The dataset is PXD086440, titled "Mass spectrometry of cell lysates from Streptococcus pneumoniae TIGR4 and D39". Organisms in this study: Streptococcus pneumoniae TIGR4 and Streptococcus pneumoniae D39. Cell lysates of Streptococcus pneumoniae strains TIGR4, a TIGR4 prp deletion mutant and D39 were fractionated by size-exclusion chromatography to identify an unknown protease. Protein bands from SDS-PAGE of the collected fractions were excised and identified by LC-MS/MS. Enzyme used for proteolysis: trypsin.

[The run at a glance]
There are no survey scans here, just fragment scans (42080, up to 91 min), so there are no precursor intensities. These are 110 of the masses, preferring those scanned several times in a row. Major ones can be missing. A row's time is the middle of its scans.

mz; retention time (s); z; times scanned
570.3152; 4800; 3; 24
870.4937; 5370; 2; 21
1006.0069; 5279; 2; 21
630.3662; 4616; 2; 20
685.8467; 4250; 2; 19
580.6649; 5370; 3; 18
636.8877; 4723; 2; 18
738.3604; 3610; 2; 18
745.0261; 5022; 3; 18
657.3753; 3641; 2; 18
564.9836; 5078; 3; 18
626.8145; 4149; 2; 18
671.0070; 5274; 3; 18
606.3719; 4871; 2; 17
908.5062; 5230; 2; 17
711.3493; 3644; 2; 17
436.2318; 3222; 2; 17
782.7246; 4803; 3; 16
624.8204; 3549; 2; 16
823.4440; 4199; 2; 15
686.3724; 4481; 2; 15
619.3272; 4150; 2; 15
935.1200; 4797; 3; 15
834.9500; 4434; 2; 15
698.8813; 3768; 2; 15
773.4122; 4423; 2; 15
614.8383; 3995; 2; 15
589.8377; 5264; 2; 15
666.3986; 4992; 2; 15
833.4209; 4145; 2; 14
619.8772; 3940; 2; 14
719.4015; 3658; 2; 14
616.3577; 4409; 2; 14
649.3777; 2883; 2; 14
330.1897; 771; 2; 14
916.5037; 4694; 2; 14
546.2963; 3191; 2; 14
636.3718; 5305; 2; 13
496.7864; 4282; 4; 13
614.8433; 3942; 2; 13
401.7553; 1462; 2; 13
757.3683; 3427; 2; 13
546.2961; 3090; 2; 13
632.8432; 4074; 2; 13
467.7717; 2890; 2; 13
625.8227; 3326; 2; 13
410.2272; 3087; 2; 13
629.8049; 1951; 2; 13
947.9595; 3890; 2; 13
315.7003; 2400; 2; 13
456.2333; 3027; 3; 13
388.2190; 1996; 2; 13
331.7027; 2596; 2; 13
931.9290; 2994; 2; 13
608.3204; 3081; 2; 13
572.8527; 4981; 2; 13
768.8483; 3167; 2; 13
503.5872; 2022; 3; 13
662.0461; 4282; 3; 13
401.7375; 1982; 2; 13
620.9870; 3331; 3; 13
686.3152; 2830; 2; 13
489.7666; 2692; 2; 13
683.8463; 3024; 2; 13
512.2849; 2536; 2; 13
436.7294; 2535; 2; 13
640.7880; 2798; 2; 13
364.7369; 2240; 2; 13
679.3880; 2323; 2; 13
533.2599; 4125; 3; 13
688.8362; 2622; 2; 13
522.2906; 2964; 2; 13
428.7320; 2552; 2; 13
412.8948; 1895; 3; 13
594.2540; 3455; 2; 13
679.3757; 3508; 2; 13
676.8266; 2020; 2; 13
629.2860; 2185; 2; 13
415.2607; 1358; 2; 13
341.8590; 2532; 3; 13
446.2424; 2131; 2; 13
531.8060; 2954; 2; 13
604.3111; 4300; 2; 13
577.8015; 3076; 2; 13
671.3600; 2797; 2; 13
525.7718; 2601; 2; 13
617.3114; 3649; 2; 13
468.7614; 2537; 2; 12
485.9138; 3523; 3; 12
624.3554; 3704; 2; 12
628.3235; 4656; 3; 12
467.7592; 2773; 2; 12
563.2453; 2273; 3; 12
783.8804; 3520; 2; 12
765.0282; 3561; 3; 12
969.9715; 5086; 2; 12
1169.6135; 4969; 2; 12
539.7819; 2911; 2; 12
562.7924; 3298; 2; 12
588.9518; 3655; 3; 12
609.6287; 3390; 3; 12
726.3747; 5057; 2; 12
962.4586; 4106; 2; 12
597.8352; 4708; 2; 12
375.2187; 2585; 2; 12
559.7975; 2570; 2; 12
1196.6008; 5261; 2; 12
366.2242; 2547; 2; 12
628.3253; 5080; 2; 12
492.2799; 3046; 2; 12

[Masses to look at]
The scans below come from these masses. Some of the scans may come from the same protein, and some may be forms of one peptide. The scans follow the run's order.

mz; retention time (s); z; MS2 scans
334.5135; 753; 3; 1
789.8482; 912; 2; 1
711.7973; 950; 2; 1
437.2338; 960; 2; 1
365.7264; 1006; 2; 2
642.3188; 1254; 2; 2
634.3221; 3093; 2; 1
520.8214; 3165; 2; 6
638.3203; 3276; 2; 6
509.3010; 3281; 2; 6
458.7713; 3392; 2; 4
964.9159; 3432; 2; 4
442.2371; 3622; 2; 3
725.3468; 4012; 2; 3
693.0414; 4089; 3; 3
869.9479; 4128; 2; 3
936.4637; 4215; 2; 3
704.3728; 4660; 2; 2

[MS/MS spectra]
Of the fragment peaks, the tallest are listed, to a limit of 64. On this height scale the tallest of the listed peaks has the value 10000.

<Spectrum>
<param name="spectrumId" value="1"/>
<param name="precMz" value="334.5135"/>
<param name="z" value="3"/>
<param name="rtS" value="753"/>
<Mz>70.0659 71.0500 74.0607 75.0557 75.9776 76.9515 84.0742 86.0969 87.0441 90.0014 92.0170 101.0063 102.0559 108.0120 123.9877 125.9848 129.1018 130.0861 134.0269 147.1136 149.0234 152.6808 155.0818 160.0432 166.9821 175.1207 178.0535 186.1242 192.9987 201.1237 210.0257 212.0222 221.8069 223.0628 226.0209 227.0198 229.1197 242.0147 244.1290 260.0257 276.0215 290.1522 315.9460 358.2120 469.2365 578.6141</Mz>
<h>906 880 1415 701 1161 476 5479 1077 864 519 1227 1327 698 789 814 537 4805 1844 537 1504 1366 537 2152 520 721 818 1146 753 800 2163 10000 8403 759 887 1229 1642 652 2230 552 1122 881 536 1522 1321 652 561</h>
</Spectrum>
Labelled peaks: no ion series assigned
Call: no confident match

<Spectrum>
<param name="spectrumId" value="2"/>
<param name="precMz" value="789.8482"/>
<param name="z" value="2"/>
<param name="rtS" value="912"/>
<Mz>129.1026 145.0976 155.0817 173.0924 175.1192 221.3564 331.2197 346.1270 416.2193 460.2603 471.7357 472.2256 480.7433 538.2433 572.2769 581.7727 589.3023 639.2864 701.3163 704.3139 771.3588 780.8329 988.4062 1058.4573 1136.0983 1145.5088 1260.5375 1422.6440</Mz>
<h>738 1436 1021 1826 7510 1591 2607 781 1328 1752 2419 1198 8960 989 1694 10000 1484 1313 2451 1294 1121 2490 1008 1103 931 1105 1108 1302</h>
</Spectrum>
Labelled peaks: [(175.1192, "y1 +R"), (331.2197, "y2 +R"), (460.2603, "y3 +E"), (589.3023, "y4 +E"), (416.2193, "y6²⁺ +LE"), (480.7433, "y7²⁺ +E"), (581.7727, "y9²⁺ +SD"), (639.2864, "y10²⁺ +D"), (173.0924, "b2 +AT"), (572.2769, "y4-NH3"), (701.3163, "y5-NH3"), (471.7357, "y7-H2O²⁺"), (472.2256, "y7-NH3²⁺"), (1145.5088, "y9-NH3"), (1260.5375, "y10-NH3"), (155.0817, "b2-H2O"), (145.0976, "a2"), (780.8329, "precursor-H2O²⁺"), (346.1270, "internal TED")]
Call: ATEDSDELEEERR, 99%

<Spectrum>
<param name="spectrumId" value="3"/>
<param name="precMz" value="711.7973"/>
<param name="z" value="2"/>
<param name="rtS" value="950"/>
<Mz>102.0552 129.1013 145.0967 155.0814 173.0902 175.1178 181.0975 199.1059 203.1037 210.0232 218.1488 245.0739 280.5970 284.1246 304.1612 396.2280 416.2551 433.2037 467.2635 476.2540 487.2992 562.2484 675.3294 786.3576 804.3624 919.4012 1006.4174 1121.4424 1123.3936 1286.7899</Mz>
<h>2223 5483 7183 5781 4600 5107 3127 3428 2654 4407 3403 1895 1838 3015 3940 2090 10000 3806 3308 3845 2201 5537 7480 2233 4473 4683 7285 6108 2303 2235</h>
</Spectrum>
Against scan 2, this peptide measures about 156.10 Da lighter. Recurring here: that scan's b2 and y1. Shifted by that mass: scan 2's y3 to 304.1612 (y2 here), y4 to 433.2037 (y3 here).
Labelled peaks: [(175.1178, "y1 +R"), (304.1612, "y2 +E"), (433.2037, "y3 +E"), (562.2484, "y4 +E"), (675.3294, "y5 +L"), (804.3624, "y6 +E"), (919.4012, "y7 +D"), (1006.4174, "y8 +S"), (1121.4424, "y9 +D"), (173.0902, "b2 +AT"), (786.3576, "y6-H2O"), (155.0814, "b2-H2O"), (284.1246, "b3-H2O"), (145.0967, "a2"), (245.0739, "internal ED"), (102.0552, "imm(E)")]
Call: ATEDSDELEEER, 99%

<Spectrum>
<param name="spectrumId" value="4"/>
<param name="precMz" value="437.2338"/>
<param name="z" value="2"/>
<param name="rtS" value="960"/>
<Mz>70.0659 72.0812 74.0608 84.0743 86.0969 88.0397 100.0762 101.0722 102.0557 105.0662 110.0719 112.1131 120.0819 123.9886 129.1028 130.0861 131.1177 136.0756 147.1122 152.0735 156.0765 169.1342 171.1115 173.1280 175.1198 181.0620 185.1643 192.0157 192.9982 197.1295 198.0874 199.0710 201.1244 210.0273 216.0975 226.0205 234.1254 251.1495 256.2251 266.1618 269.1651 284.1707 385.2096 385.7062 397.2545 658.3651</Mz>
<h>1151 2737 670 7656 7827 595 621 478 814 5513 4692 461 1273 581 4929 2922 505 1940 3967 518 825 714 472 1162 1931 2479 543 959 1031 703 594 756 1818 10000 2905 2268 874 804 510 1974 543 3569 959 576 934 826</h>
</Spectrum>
Labelled peaks: [(147.1122, "y1 +K"), (284.1707, "y2 +H"), (397.2545, "y3 +L"), (658.3651, "y5 +NF"), (216.0975, "b2 +SQ"), (129.1028, "y1-H2O"), (130.0861, "y1-NH3"), (266.1618, "y2-H2O"), (198.0874, "b2-H2O"), (199.0710, "b2-NH3"), (86.0969, "imm(L/I)"), (110.0719, "imm(H)"), (120.0819, "imm(F)")]
Call: SQNFLHK, 98%

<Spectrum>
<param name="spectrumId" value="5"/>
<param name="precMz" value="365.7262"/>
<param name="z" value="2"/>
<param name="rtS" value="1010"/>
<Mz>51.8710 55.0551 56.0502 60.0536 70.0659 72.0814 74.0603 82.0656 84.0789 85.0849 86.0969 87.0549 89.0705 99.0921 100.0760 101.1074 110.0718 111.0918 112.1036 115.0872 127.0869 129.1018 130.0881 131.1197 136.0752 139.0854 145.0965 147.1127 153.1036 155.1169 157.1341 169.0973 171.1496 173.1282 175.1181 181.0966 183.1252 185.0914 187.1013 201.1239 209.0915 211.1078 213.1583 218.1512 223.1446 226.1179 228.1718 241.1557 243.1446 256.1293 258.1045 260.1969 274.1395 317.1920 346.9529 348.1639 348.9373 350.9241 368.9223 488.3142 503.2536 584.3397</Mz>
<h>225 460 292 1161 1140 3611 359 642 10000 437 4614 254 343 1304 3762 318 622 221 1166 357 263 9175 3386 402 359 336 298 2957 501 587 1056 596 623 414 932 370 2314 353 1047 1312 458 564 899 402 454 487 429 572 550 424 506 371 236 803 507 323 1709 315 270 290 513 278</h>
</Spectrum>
Labelled peaks: no ion series assigned
Call: unidentified

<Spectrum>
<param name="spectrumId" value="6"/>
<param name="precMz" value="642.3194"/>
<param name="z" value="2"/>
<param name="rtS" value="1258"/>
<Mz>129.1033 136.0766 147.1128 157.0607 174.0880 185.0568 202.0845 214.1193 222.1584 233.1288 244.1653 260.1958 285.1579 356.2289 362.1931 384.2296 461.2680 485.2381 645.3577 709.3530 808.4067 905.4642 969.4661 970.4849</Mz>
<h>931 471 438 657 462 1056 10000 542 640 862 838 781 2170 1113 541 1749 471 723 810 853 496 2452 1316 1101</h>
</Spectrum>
Labelled peaks: [(147.1128, "y1 +K"), (461.2680, "y5"), (709.3530, "y7 +TM[+15.9949]"), (969.4661, "y9 +PY"), (485.2381, "y9²⁺"), (202.0845, "b2 +SN"), (129.1033, "y1-H2O"), (645.3577, "y7-CH4SO"), (905.4642, "y9-CH4SO"), (185.0568, "b2-NH3"), (174.0880, "a2"), (214.1193, "internal VGG"), (136.0766, "imm(Y)")]
Call: SNIPYTM[+15.9949]VGGTK, 90%

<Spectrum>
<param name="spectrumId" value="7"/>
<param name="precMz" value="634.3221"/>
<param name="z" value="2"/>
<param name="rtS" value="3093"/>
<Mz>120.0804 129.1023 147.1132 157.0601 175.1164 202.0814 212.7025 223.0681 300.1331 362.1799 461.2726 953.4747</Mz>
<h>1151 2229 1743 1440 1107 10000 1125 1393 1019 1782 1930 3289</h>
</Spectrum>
Compared with scan 6, the neutral mass is about 15.99 Da lighter. Recurring here: that scan's b2, y1 and y5. Moved by the same mass: scan 6's y9 to 953.4747.
Labelled peaks: [(147.1132, "y1 +K"), (461.2726, "y5"), (953.4747, "y9"), (202.0814, "b2 +SN"), (129.1023, "y1-H2O")]
Call: SNIPYTMVGGTK, 90%

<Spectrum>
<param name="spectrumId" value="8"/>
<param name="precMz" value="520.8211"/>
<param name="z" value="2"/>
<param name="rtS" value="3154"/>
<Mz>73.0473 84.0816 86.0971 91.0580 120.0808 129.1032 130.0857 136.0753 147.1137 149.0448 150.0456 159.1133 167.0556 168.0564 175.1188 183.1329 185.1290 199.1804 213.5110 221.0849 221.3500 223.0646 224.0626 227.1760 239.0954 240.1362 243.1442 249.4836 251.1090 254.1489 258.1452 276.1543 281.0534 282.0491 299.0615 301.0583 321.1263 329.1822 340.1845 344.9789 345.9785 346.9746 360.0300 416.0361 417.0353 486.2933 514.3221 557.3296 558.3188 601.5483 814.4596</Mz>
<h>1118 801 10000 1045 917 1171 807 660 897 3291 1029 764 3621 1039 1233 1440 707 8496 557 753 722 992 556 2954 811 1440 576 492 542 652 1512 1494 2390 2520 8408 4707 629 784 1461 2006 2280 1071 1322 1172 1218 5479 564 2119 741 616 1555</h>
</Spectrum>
Labelled peaks: [(147.1137, "y1 +K"), (276.1543, "y2 +E"), (486.2933, "y4 +PI"), (557.3296, "y5 +A"), (814.4596, "y8 +ASV"), (227.1760, "b2 +LL"), (129.1032, "y1-H2O"), (130.0857, "y1-NH3"), (258.1452, "y2-H2O"), (199.1804, "a2"), (329.1822, "internal ASVA"), (340.1845, "internal PIE"), (84.0816, "imm(K-NH3)"), (86.0971, "imm(L/I)")]
Call: LLASVAPIEK, 99%

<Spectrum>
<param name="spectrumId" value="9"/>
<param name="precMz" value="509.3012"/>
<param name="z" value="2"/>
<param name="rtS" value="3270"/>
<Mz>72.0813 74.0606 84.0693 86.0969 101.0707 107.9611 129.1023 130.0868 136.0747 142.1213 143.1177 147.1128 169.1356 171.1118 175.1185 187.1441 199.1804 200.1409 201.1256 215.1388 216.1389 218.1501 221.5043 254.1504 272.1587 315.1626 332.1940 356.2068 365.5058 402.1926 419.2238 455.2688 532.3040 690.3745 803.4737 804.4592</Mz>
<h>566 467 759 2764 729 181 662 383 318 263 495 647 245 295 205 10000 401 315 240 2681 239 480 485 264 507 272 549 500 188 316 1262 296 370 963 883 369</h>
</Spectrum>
Labelled peaks: [(147.1128, "y1 +K"), (218.1501, "y2 +A"), (332.1940, "y3 +N"), (419.2238, "y4 +S"), (532.3040, "y5 +I"), (690.3745, "y7 +GT"), (803.4737, "y8 +L"), (215.1388, "b2 +TI"), (129.1023, "y1-H2O"), (130.0868, "y1-NH3"), (200.1409, "y2-H2O"), (201.1256, "y2-NH3"), (315.1626, "y3-NH3"), (402.1926, "y4-NH3"), (74.0606, "a1"), (187.1441, "a2"), (143.1177, "internal LG-CO"), (171.1118, "internal LG"), (254.1504, "internal LGT-H2O"), (272.1587, "internal LGT"), (86.0969, "imm(L/I)")]
Call: TILGTISNAK, 99%

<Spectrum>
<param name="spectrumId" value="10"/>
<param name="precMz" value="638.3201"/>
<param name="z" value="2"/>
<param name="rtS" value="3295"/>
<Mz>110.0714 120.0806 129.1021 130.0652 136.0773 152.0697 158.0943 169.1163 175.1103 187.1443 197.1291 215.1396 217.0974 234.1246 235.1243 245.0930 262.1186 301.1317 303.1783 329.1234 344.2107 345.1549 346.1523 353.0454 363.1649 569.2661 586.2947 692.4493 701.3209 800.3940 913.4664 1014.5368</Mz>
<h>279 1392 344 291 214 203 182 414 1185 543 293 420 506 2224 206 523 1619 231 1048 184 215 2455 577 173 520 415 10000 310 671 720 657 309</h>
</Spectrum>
Labelled peaks: [(303.1783, "y2 +QR"), (586.2947, "y5 +PGE"), (701.3209, "y6 +D"), (800.3940, "y7 +V"), (913.4664, "y8 +I"), (1014.5368, "y9 +T"), (262.1186, "b2 +NF"), (363.1649, "b3 +T"), (158.0943, "y1-NH3"), (569.2661, "y5-NH3"), (245.0930, "b2-NH3"), (345.1549, "b3-H2O"), (234.1246, "a2"), (187.1443, "internal TI-CO"), (197.1291, "internal TI-H2O"), (215.1396, "internal TI"), (120.0806, "imm(F)")]
Call: NFTIVDPGEQR, 99%

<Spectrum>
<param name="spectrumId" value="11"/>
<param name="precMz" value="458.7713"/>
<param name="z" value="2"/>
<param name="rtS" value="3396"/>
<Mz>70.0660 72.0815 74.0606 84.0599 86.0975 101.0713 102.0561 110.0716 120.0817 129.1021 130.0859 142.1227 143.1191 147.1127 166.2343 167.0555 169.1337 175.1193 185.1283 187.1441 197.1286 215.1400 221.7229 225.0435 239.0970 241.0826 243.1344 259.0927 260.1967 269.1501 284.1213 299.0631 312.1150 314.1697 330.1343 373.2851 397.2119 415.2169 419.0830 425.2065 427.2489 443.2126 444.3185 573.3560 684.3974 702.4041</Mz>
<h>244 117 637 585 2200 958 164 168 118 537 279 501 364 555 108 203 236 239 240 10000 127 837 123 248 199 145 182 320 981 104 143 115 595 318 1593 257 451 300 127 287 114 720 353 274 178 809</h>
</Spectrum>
Labelled peaks: [(147.1127, "y1 +K"), (260.1967, "y2 +L"), (373.2851, "y3 +L"), (444.3185, "y4 +A"), (573.3560, "y5 +E"), (702.4041, "y6 +E"), (215.1400, "b2 +TI"), (129.1021, "y1-H2O"), (130.0859, "y1-NH3"), (684.3974, "y6-H2O"), (197.1286, "b2-H2O"), (74.0606, "a1"), (187.1441, "a2"), (185.1283, "internal AL"), (241.0826, "internal EE-H2O"), (243.1344, "internal IE"), (259.0927, "internal EE"), (314.1697, "internal EAL"), (443.2126, "internal IEEA"), (86.0975, "imm(L/I)"), (102.0561, "imm(E)")]
Call: TIEEALLK, 99%

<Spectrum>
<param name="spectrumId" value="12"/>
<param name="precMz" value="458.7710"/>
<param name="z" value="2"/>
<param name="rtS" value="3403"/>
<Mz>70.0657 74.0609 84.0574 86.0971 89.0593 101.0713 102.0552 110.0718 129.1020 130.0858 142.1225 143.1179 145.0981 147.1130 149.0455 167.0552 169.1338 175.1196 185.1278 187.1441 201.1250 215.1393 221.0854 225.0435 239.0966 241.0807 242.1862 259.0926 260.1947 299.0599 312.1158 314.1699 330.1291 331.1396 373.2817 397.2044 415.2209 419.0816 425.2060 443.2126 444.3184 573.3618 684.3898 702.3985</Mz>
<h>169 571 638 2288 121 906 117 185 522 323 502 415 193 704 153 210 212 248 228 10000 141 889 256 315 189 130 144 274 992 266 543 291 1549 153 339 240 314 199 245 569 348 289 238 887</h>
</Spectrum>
Same precursor as scan 11 and at about the same time. Recurring here: scan 11's b2, y1, y2, y3, y4, y5 and y6.
Labelled peaks: [(147.1130, "y1 +K"), (260.1947, "y2 +L"), (373.2817, "y3 +L"), (444.3184, "y4 +A"), (573.3618, "y5 +E"), (702.3985, "y6 +E"), (215.1393, "b2 +TI"), (129.1020, "y1-H2O"), (130.0858, "y1-NH3"), (242.1862, "y2-H2O"), (684.3898, "y6-H2O"), (74.0609, "a1"), (187.1441, "a2"), (185.1278, "internal AL"), (241.0807, "internal EE-H2O"), (259.0926, "internal EE"), (314.1699, "internal EAL"), (330.1291, "internal EEA"), (443.2126, "internal IEEA"), (86.0971, "imm(L/I)"), (102.0552, "imm(E)")]
Call: TIEEALLK, 99%

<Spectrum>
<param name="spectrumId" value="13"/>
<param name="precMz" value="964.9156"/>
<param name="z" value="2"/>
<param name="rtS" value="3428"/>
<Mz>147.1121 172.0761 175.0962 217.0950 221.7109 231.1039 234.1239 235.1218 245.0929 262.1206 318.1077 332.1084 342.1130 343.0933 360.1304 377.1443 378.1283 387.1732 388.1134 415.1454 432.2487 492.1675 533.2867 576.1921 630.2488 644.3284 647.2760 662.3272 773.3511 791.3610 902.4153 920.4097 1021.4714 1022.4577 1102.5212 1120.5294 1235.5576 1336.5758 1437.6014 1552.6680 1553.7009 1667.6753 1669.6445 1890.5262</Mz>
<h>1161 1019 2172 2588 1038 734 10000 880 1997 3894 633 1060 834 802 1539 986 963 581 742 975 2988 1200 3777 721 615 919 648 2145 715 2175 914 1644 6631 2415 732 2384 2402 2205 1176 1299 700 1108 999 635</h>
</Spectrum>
Labelled peaks: [(147.1121, "y1 +K"), (432.2487, "y4 +GLD"), (533.2867, "y5 +T"), (662.3272, "y6 +E"), (791.3610, "y7 +E"), (920.4097, "y8 +E"), (1021.4714, "y9 +T"), (1120.5294, "y10 +V"), (1235.5576, "y11 +D"), (1552.6680, "y14 +DTT"), (262.1206, "b2 +NF"), (377.1443, "b3 +D"), (492.1675, "b4 +D"), (1667.6753, "b15"), (644.3284, "y6-H2O"), (773.3511, "y7-H2O"), (902.4153, "y8-H2O"), (1102.5212, "y10-H2O"), (245.0929, "b2-NH3"), (576.1921, "b5-NH3"), (234.1239, "a2"), (332.1084, "internal DDT"), (378.1283, "internal FDD")]
Call: NFDDTTDVTEEETGLDK, 99%

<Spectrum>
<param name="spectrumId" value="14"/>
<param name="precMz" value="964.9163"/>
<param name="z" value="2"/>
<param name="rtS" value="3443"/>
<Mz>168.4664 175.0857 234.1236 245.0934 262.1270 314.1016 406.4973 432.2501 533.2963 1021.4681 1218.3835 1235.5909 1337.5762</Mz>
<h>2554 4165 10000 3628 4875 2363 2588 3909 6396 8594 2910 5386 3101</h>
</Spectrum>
The same precursor as scan 13 and at about the same time. Shared peaks include that scan's y4, y5 and y9.
Labelled peaks: [(432.2501, "y4"), (533.2963, "y5 +T"), (1021.4681, "y9"), (245.0934, "b2-NH3"), (234.1236, "a2")]
Call: NFDDTTDVTEEETGLDK, 60%

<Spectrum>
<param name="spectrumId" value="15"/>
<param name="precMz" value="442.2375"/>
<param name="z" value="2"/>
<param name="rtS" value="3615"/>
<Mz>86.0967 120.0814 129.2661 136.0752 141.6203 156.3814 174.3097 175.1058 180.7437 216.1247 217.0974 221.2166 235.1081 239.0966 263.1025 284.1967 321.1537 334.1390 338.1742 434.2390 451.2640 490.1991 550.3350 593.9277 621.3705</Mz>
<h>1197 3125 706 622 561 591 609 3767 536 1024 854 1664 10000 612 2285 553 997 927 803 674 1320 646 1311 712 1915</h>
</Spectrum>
Labelled peaks: [(451.2640, "y3 +LYR"), (550.3350, "y4 +V"), (621.3705, "y5 +A"), (263.1025, "b2 +DF"), (334.1390, "b3 +A"), (321.1537, "y2-NH3"), (434.2390, "y3-NH3"), (235.1081, "a2"), (284.1967, "internal AVL"), (86.0967, "imm(L/I)"), (120.0814, "imm(F)"), (136.0752, "imm(Y)")]
Call: DFAVLYR, 98%

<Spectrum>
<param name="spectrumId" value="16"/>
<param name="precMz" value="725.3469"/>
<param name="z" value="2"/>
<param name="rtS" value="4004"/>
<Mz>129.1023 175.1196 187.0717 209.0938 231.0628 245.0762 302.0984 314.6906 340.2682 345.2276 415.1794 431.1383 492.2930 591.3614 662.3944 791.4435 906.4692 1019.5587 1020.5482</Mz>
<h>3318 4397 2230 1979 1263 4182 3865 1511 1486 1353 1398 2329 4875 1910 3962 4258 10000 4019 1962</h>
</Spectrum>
Labelled peaks: [(175.1196, "y1 +R"), (345.2276, "y3 +VA"), (492.2930, "y4 +F"), (591.3614, "y5 +V"), (662.3944, "y6 +A"), (791.4435, "y7 +E"), (906.4692, "y8 +D"), (1019.5587, "y9 +L"), (187.0717, "b2 +AD"), (302.0984, "b3 +D"), (431.1383, "b4 +E"), (231.0628, "internal DD"), (245.0762, "internal DE"), (415.1794, "internal DEAV")]
Call: ADDELDEAVFVAR, 99%

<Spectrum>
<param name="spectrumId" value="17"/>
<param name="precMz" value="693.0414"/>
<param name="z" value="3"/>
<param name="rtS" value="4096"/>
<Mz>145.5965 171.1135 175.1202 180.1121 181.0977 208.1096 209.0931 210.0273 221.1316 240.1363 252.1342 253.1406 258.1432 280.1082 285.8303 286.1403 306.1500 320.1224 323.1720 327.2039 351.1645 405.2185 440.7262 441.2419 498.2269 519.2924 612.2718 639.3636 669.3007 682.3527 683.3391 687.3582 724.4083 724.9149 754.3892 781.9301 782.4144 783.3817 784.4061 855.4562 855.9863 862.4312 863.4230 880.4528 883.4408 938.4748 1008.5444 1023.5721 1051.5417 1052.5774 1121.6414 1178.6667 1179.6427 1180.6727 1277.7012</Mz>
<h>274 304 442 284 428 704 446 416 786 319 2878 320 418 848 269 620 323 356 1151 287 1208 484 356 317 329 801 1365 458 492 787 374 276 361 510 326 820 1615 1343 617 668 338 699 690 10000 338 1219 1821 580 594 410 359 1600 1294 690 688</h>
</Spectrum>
Labelled peaks: [(175.1202, "y1 +R"), (519.2924, "y5"), (682.3527, "y6 +Y"), (880.4528, "y8 +PT"), (440.7262, "y8²⁺"), (1008.5444, "y9 +K"), (1121.6414, "y10 +L"), (1178.6667, "y11 +G"), (1277.7012, "y12 +V"), (639.3636, "y12²⁺"), (724.4083, "y14²⁺ +GI"), (862.4312, "y8-H2O"), (863.4230, "y8-NH3"), (208.1096, "b2-H2O"), (209.0931, "b2-NH3"), (351.1645, "b4-NH3"), (498.2269, "b5-NH3"), (612.2718, "b6-NH3"), (669.3007, "b7-NH3"), (938.4748, "b10-NH3"), (1051.5417, "b11-NH3"), (1179.6427, "b12-NH3"), (171.1135, "internal GI"), (240.1363, "internal PAA"), (258.1432, "internal GTV"), (327.2039, "internal KPT"), (724.9149, "y14²⁺ iso1")]
Call: QPAAFNGIVGLKPTYGTVSR via the M+1 peak, 90%

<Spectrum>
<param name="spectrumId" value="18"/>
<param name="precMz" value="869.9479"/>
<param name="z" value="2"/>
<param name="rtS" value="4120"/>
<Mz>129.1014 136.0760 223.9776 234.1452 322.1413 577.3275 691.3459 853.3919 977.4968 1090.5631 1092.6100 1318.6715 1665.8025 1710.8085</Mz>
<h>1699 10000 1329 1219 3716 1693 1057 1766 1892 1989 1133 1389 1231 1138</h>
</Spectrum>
Labelled peaks: [(234.1452, "y2 +SK"), (577.3275, "y5 +TLE"), (977.4968, "y9"), (1090.5631, "y10 +L"), (1318.6715, "y12 +DI"), (322.1413, "b3 +TGY"), (129.1014, "y1-H2O"), (136.0760, "imm(Y)")]
Call: TGYVDILNSQATLESK, 90%

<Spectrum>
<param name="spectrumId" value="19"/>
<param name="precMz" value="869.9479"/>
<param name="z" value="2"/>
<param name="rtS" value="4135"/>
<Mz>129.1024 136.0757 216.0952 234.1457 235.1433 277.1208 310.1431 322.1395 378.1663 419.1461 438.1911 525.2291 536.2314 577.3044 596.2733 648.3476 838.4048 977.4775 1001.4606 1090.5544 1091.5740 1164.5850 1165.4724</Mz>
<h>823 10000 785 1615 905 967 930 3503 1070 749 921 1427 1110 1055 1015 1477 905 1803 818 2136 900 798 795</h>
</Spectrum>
The same precursor as scan 18 and at about the same time. Shared peaks include scan 18's b3, y2, y9 and y10.
Labelled peaks: [(234.1457, "y2 +SK"), (577.3044, "y5 +TLE"), (648.3476, "y6 +A"), (977.4775, "y9 +NSQ"), (1090.5544, "y10 +L"), (322.1395, "b3 +TGY"), (536.2314, "b5 +VD"), (129.1024, "y1-H2O"), (216.0952, "internal SQ"), (136.0757, "imm(Y)")]
Call: TGYVDILNSQATLESK, 90%

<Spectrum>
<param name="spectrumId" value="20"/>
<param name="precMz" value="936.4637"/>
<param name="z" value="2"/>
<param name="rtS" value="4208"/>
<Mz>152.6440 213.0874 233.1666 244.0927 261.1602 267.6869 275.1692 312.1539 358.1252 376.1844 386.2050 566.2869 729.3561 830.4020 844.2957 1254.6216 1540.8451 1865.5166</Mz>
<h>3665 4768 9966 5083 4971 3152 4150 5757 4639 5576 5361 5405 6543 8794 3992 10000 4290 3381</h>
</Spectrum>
Labelled peaks: [(275.1692, "y2 +QK"), (566.2869, "y4 +YQ"), (729.3561, "y5 +Y"), (830.4020, "y6 +T"), (1254.6216, "y10"), (261.1602, "b2 +LF"), (376.1844, "b3 +D"), (386.2050, "y3-NH3"), (233.1666, "a2"), (213.0874, "internal PD"), (244.0927, "internal DQ"), (312.1539, "internal PDV")]
Call: LFDQNPDVLTYYQQK, 99%

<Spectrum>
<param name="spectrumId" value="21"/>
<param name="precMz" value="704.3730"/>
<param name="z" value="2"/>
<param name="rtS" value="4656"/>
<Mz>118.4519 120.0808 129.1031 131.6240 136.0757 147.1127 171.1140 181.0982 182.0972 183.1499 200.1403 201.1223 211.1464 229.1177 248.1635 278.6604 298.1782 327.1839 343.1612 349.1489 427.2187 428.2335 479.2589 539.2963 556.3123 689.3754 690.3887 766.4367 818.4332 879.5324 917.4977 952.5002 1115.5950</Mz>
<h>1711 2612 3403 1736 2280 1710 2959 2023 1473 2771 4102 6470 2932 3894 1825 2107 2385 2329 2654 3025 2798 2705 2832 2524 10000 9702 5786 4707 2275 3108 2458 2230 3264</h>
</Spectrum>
Labelled peaks: [(147.1127, "y1 +K"), (248.1635, "y2 +T"), (952.5002, "y8"), (229.1177, "b2 +VE"), (343.1612, "b3 +N"), (129.1031, "y1-H2O"), (201.1223, "a2"), (120.0808, "imm(F)")]
Call: VENIEEFLSVTK, 90%
Likely interfering peptide: KAEINPLILPTVEPLSTSGK [z=3] - b2 200.1403, b5 556.3123, b8 879.5324, y9 917.4977, y11 1115.5950

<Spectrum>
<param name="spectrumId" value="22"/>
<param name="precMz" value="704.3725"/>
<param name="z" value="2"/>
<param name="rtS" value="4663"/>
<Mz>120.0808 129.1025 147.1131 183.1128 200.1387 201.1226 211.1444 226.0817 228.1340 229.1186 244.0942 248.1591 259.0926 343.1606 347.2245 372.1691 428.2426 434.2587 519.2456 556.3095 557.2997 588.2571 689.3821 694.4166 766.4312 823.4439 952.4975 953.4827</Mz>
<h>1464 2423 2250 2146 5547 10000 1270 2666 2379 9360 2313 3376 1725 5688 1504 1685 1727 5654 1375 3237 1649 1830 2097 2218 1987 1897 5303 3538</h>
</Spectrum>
The same precursor as scan 21 and at about the same time. The peaks in common include that scan's b2, b3, y1, y2 and y8.
Labelled peaks: [(147.1131, "y1 +K"), (248.1591, "y2 +T"), (347.2245, "y3 +V"), (434.2587, "y4 +S"), (694.4166, "y6 +FL"), (823.4439, "y7 +E"), (952.4975, "y8 +E"), (229.1186, "b2 +VE"), (343.1606, "b3 +N"), (129.1025, "y1-H2O"), (201.1226, "a2"), (200.1387, "internal NI-CO"), (226.0817, "internal EN-H2O"), (228.1340, "internal NI"), (244.0942, "internal EN"), (259.0926, "internal EE"), (519.2456, "internal IEEF"), (120.0808, "imm(F)")]
Call: VENIEEFLSVTK, 99%

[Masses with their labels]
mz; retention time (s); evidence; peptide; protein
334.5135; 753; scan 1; unknown; -
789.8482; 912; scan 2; ATEDSDELEEERR; pcrA
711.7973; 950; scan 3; ATEDSDELEEER; pcrA
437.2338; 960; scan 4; SQNFLHK; pcrA
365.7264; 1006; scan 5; unknown; -
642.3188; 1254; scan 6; SNIPYTM[+15.9949]VGGTK; pcrA
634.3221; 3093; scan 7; SNIPYTMVGGTK; pcrA
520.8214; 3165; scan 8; LLASVAPIEK; pcrA
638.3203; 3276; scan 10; NFTIVDPGEQR; pcrA
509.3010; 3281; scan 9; TILGTISNAK; pcrA
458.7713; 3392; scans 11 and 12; TIEEALLK; pcrA
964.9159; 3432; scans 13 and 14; NFDDTTDVTEEETGLDK; pcrA
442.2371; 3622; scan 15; DFAVLYR; pcrA
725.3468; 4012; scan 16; ADDELDEAVFVAR; pcrA
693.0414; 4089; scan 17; QPAAFNGIVGLKPTYGTVSR via the M+1 peak; gatA
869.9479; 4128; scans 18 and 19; TGYVDILNSQATLESK; pcrA
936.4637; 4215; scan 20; LFDQNPDVLTYYQQK; pcrA
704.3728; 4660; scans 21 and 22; VENIEEFLSVTK; pcrA

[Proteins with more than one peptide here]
- Scans 2, 3, 4, 6, 7, 8, 9, 10, 11, 12, 13, 15, 16, 18, 19, 20, 21 and 22: 14 peptides of ATP-dependent DNA helicase (pcrA, A0A0H2UPX1). These scans cover residues 107-117, 138-147, 197-211, 321-333, 341-354, 361-380, 486-501, 504-532, 587-599 and 752-761 of its 763 residues. Scan 14 may belong here too.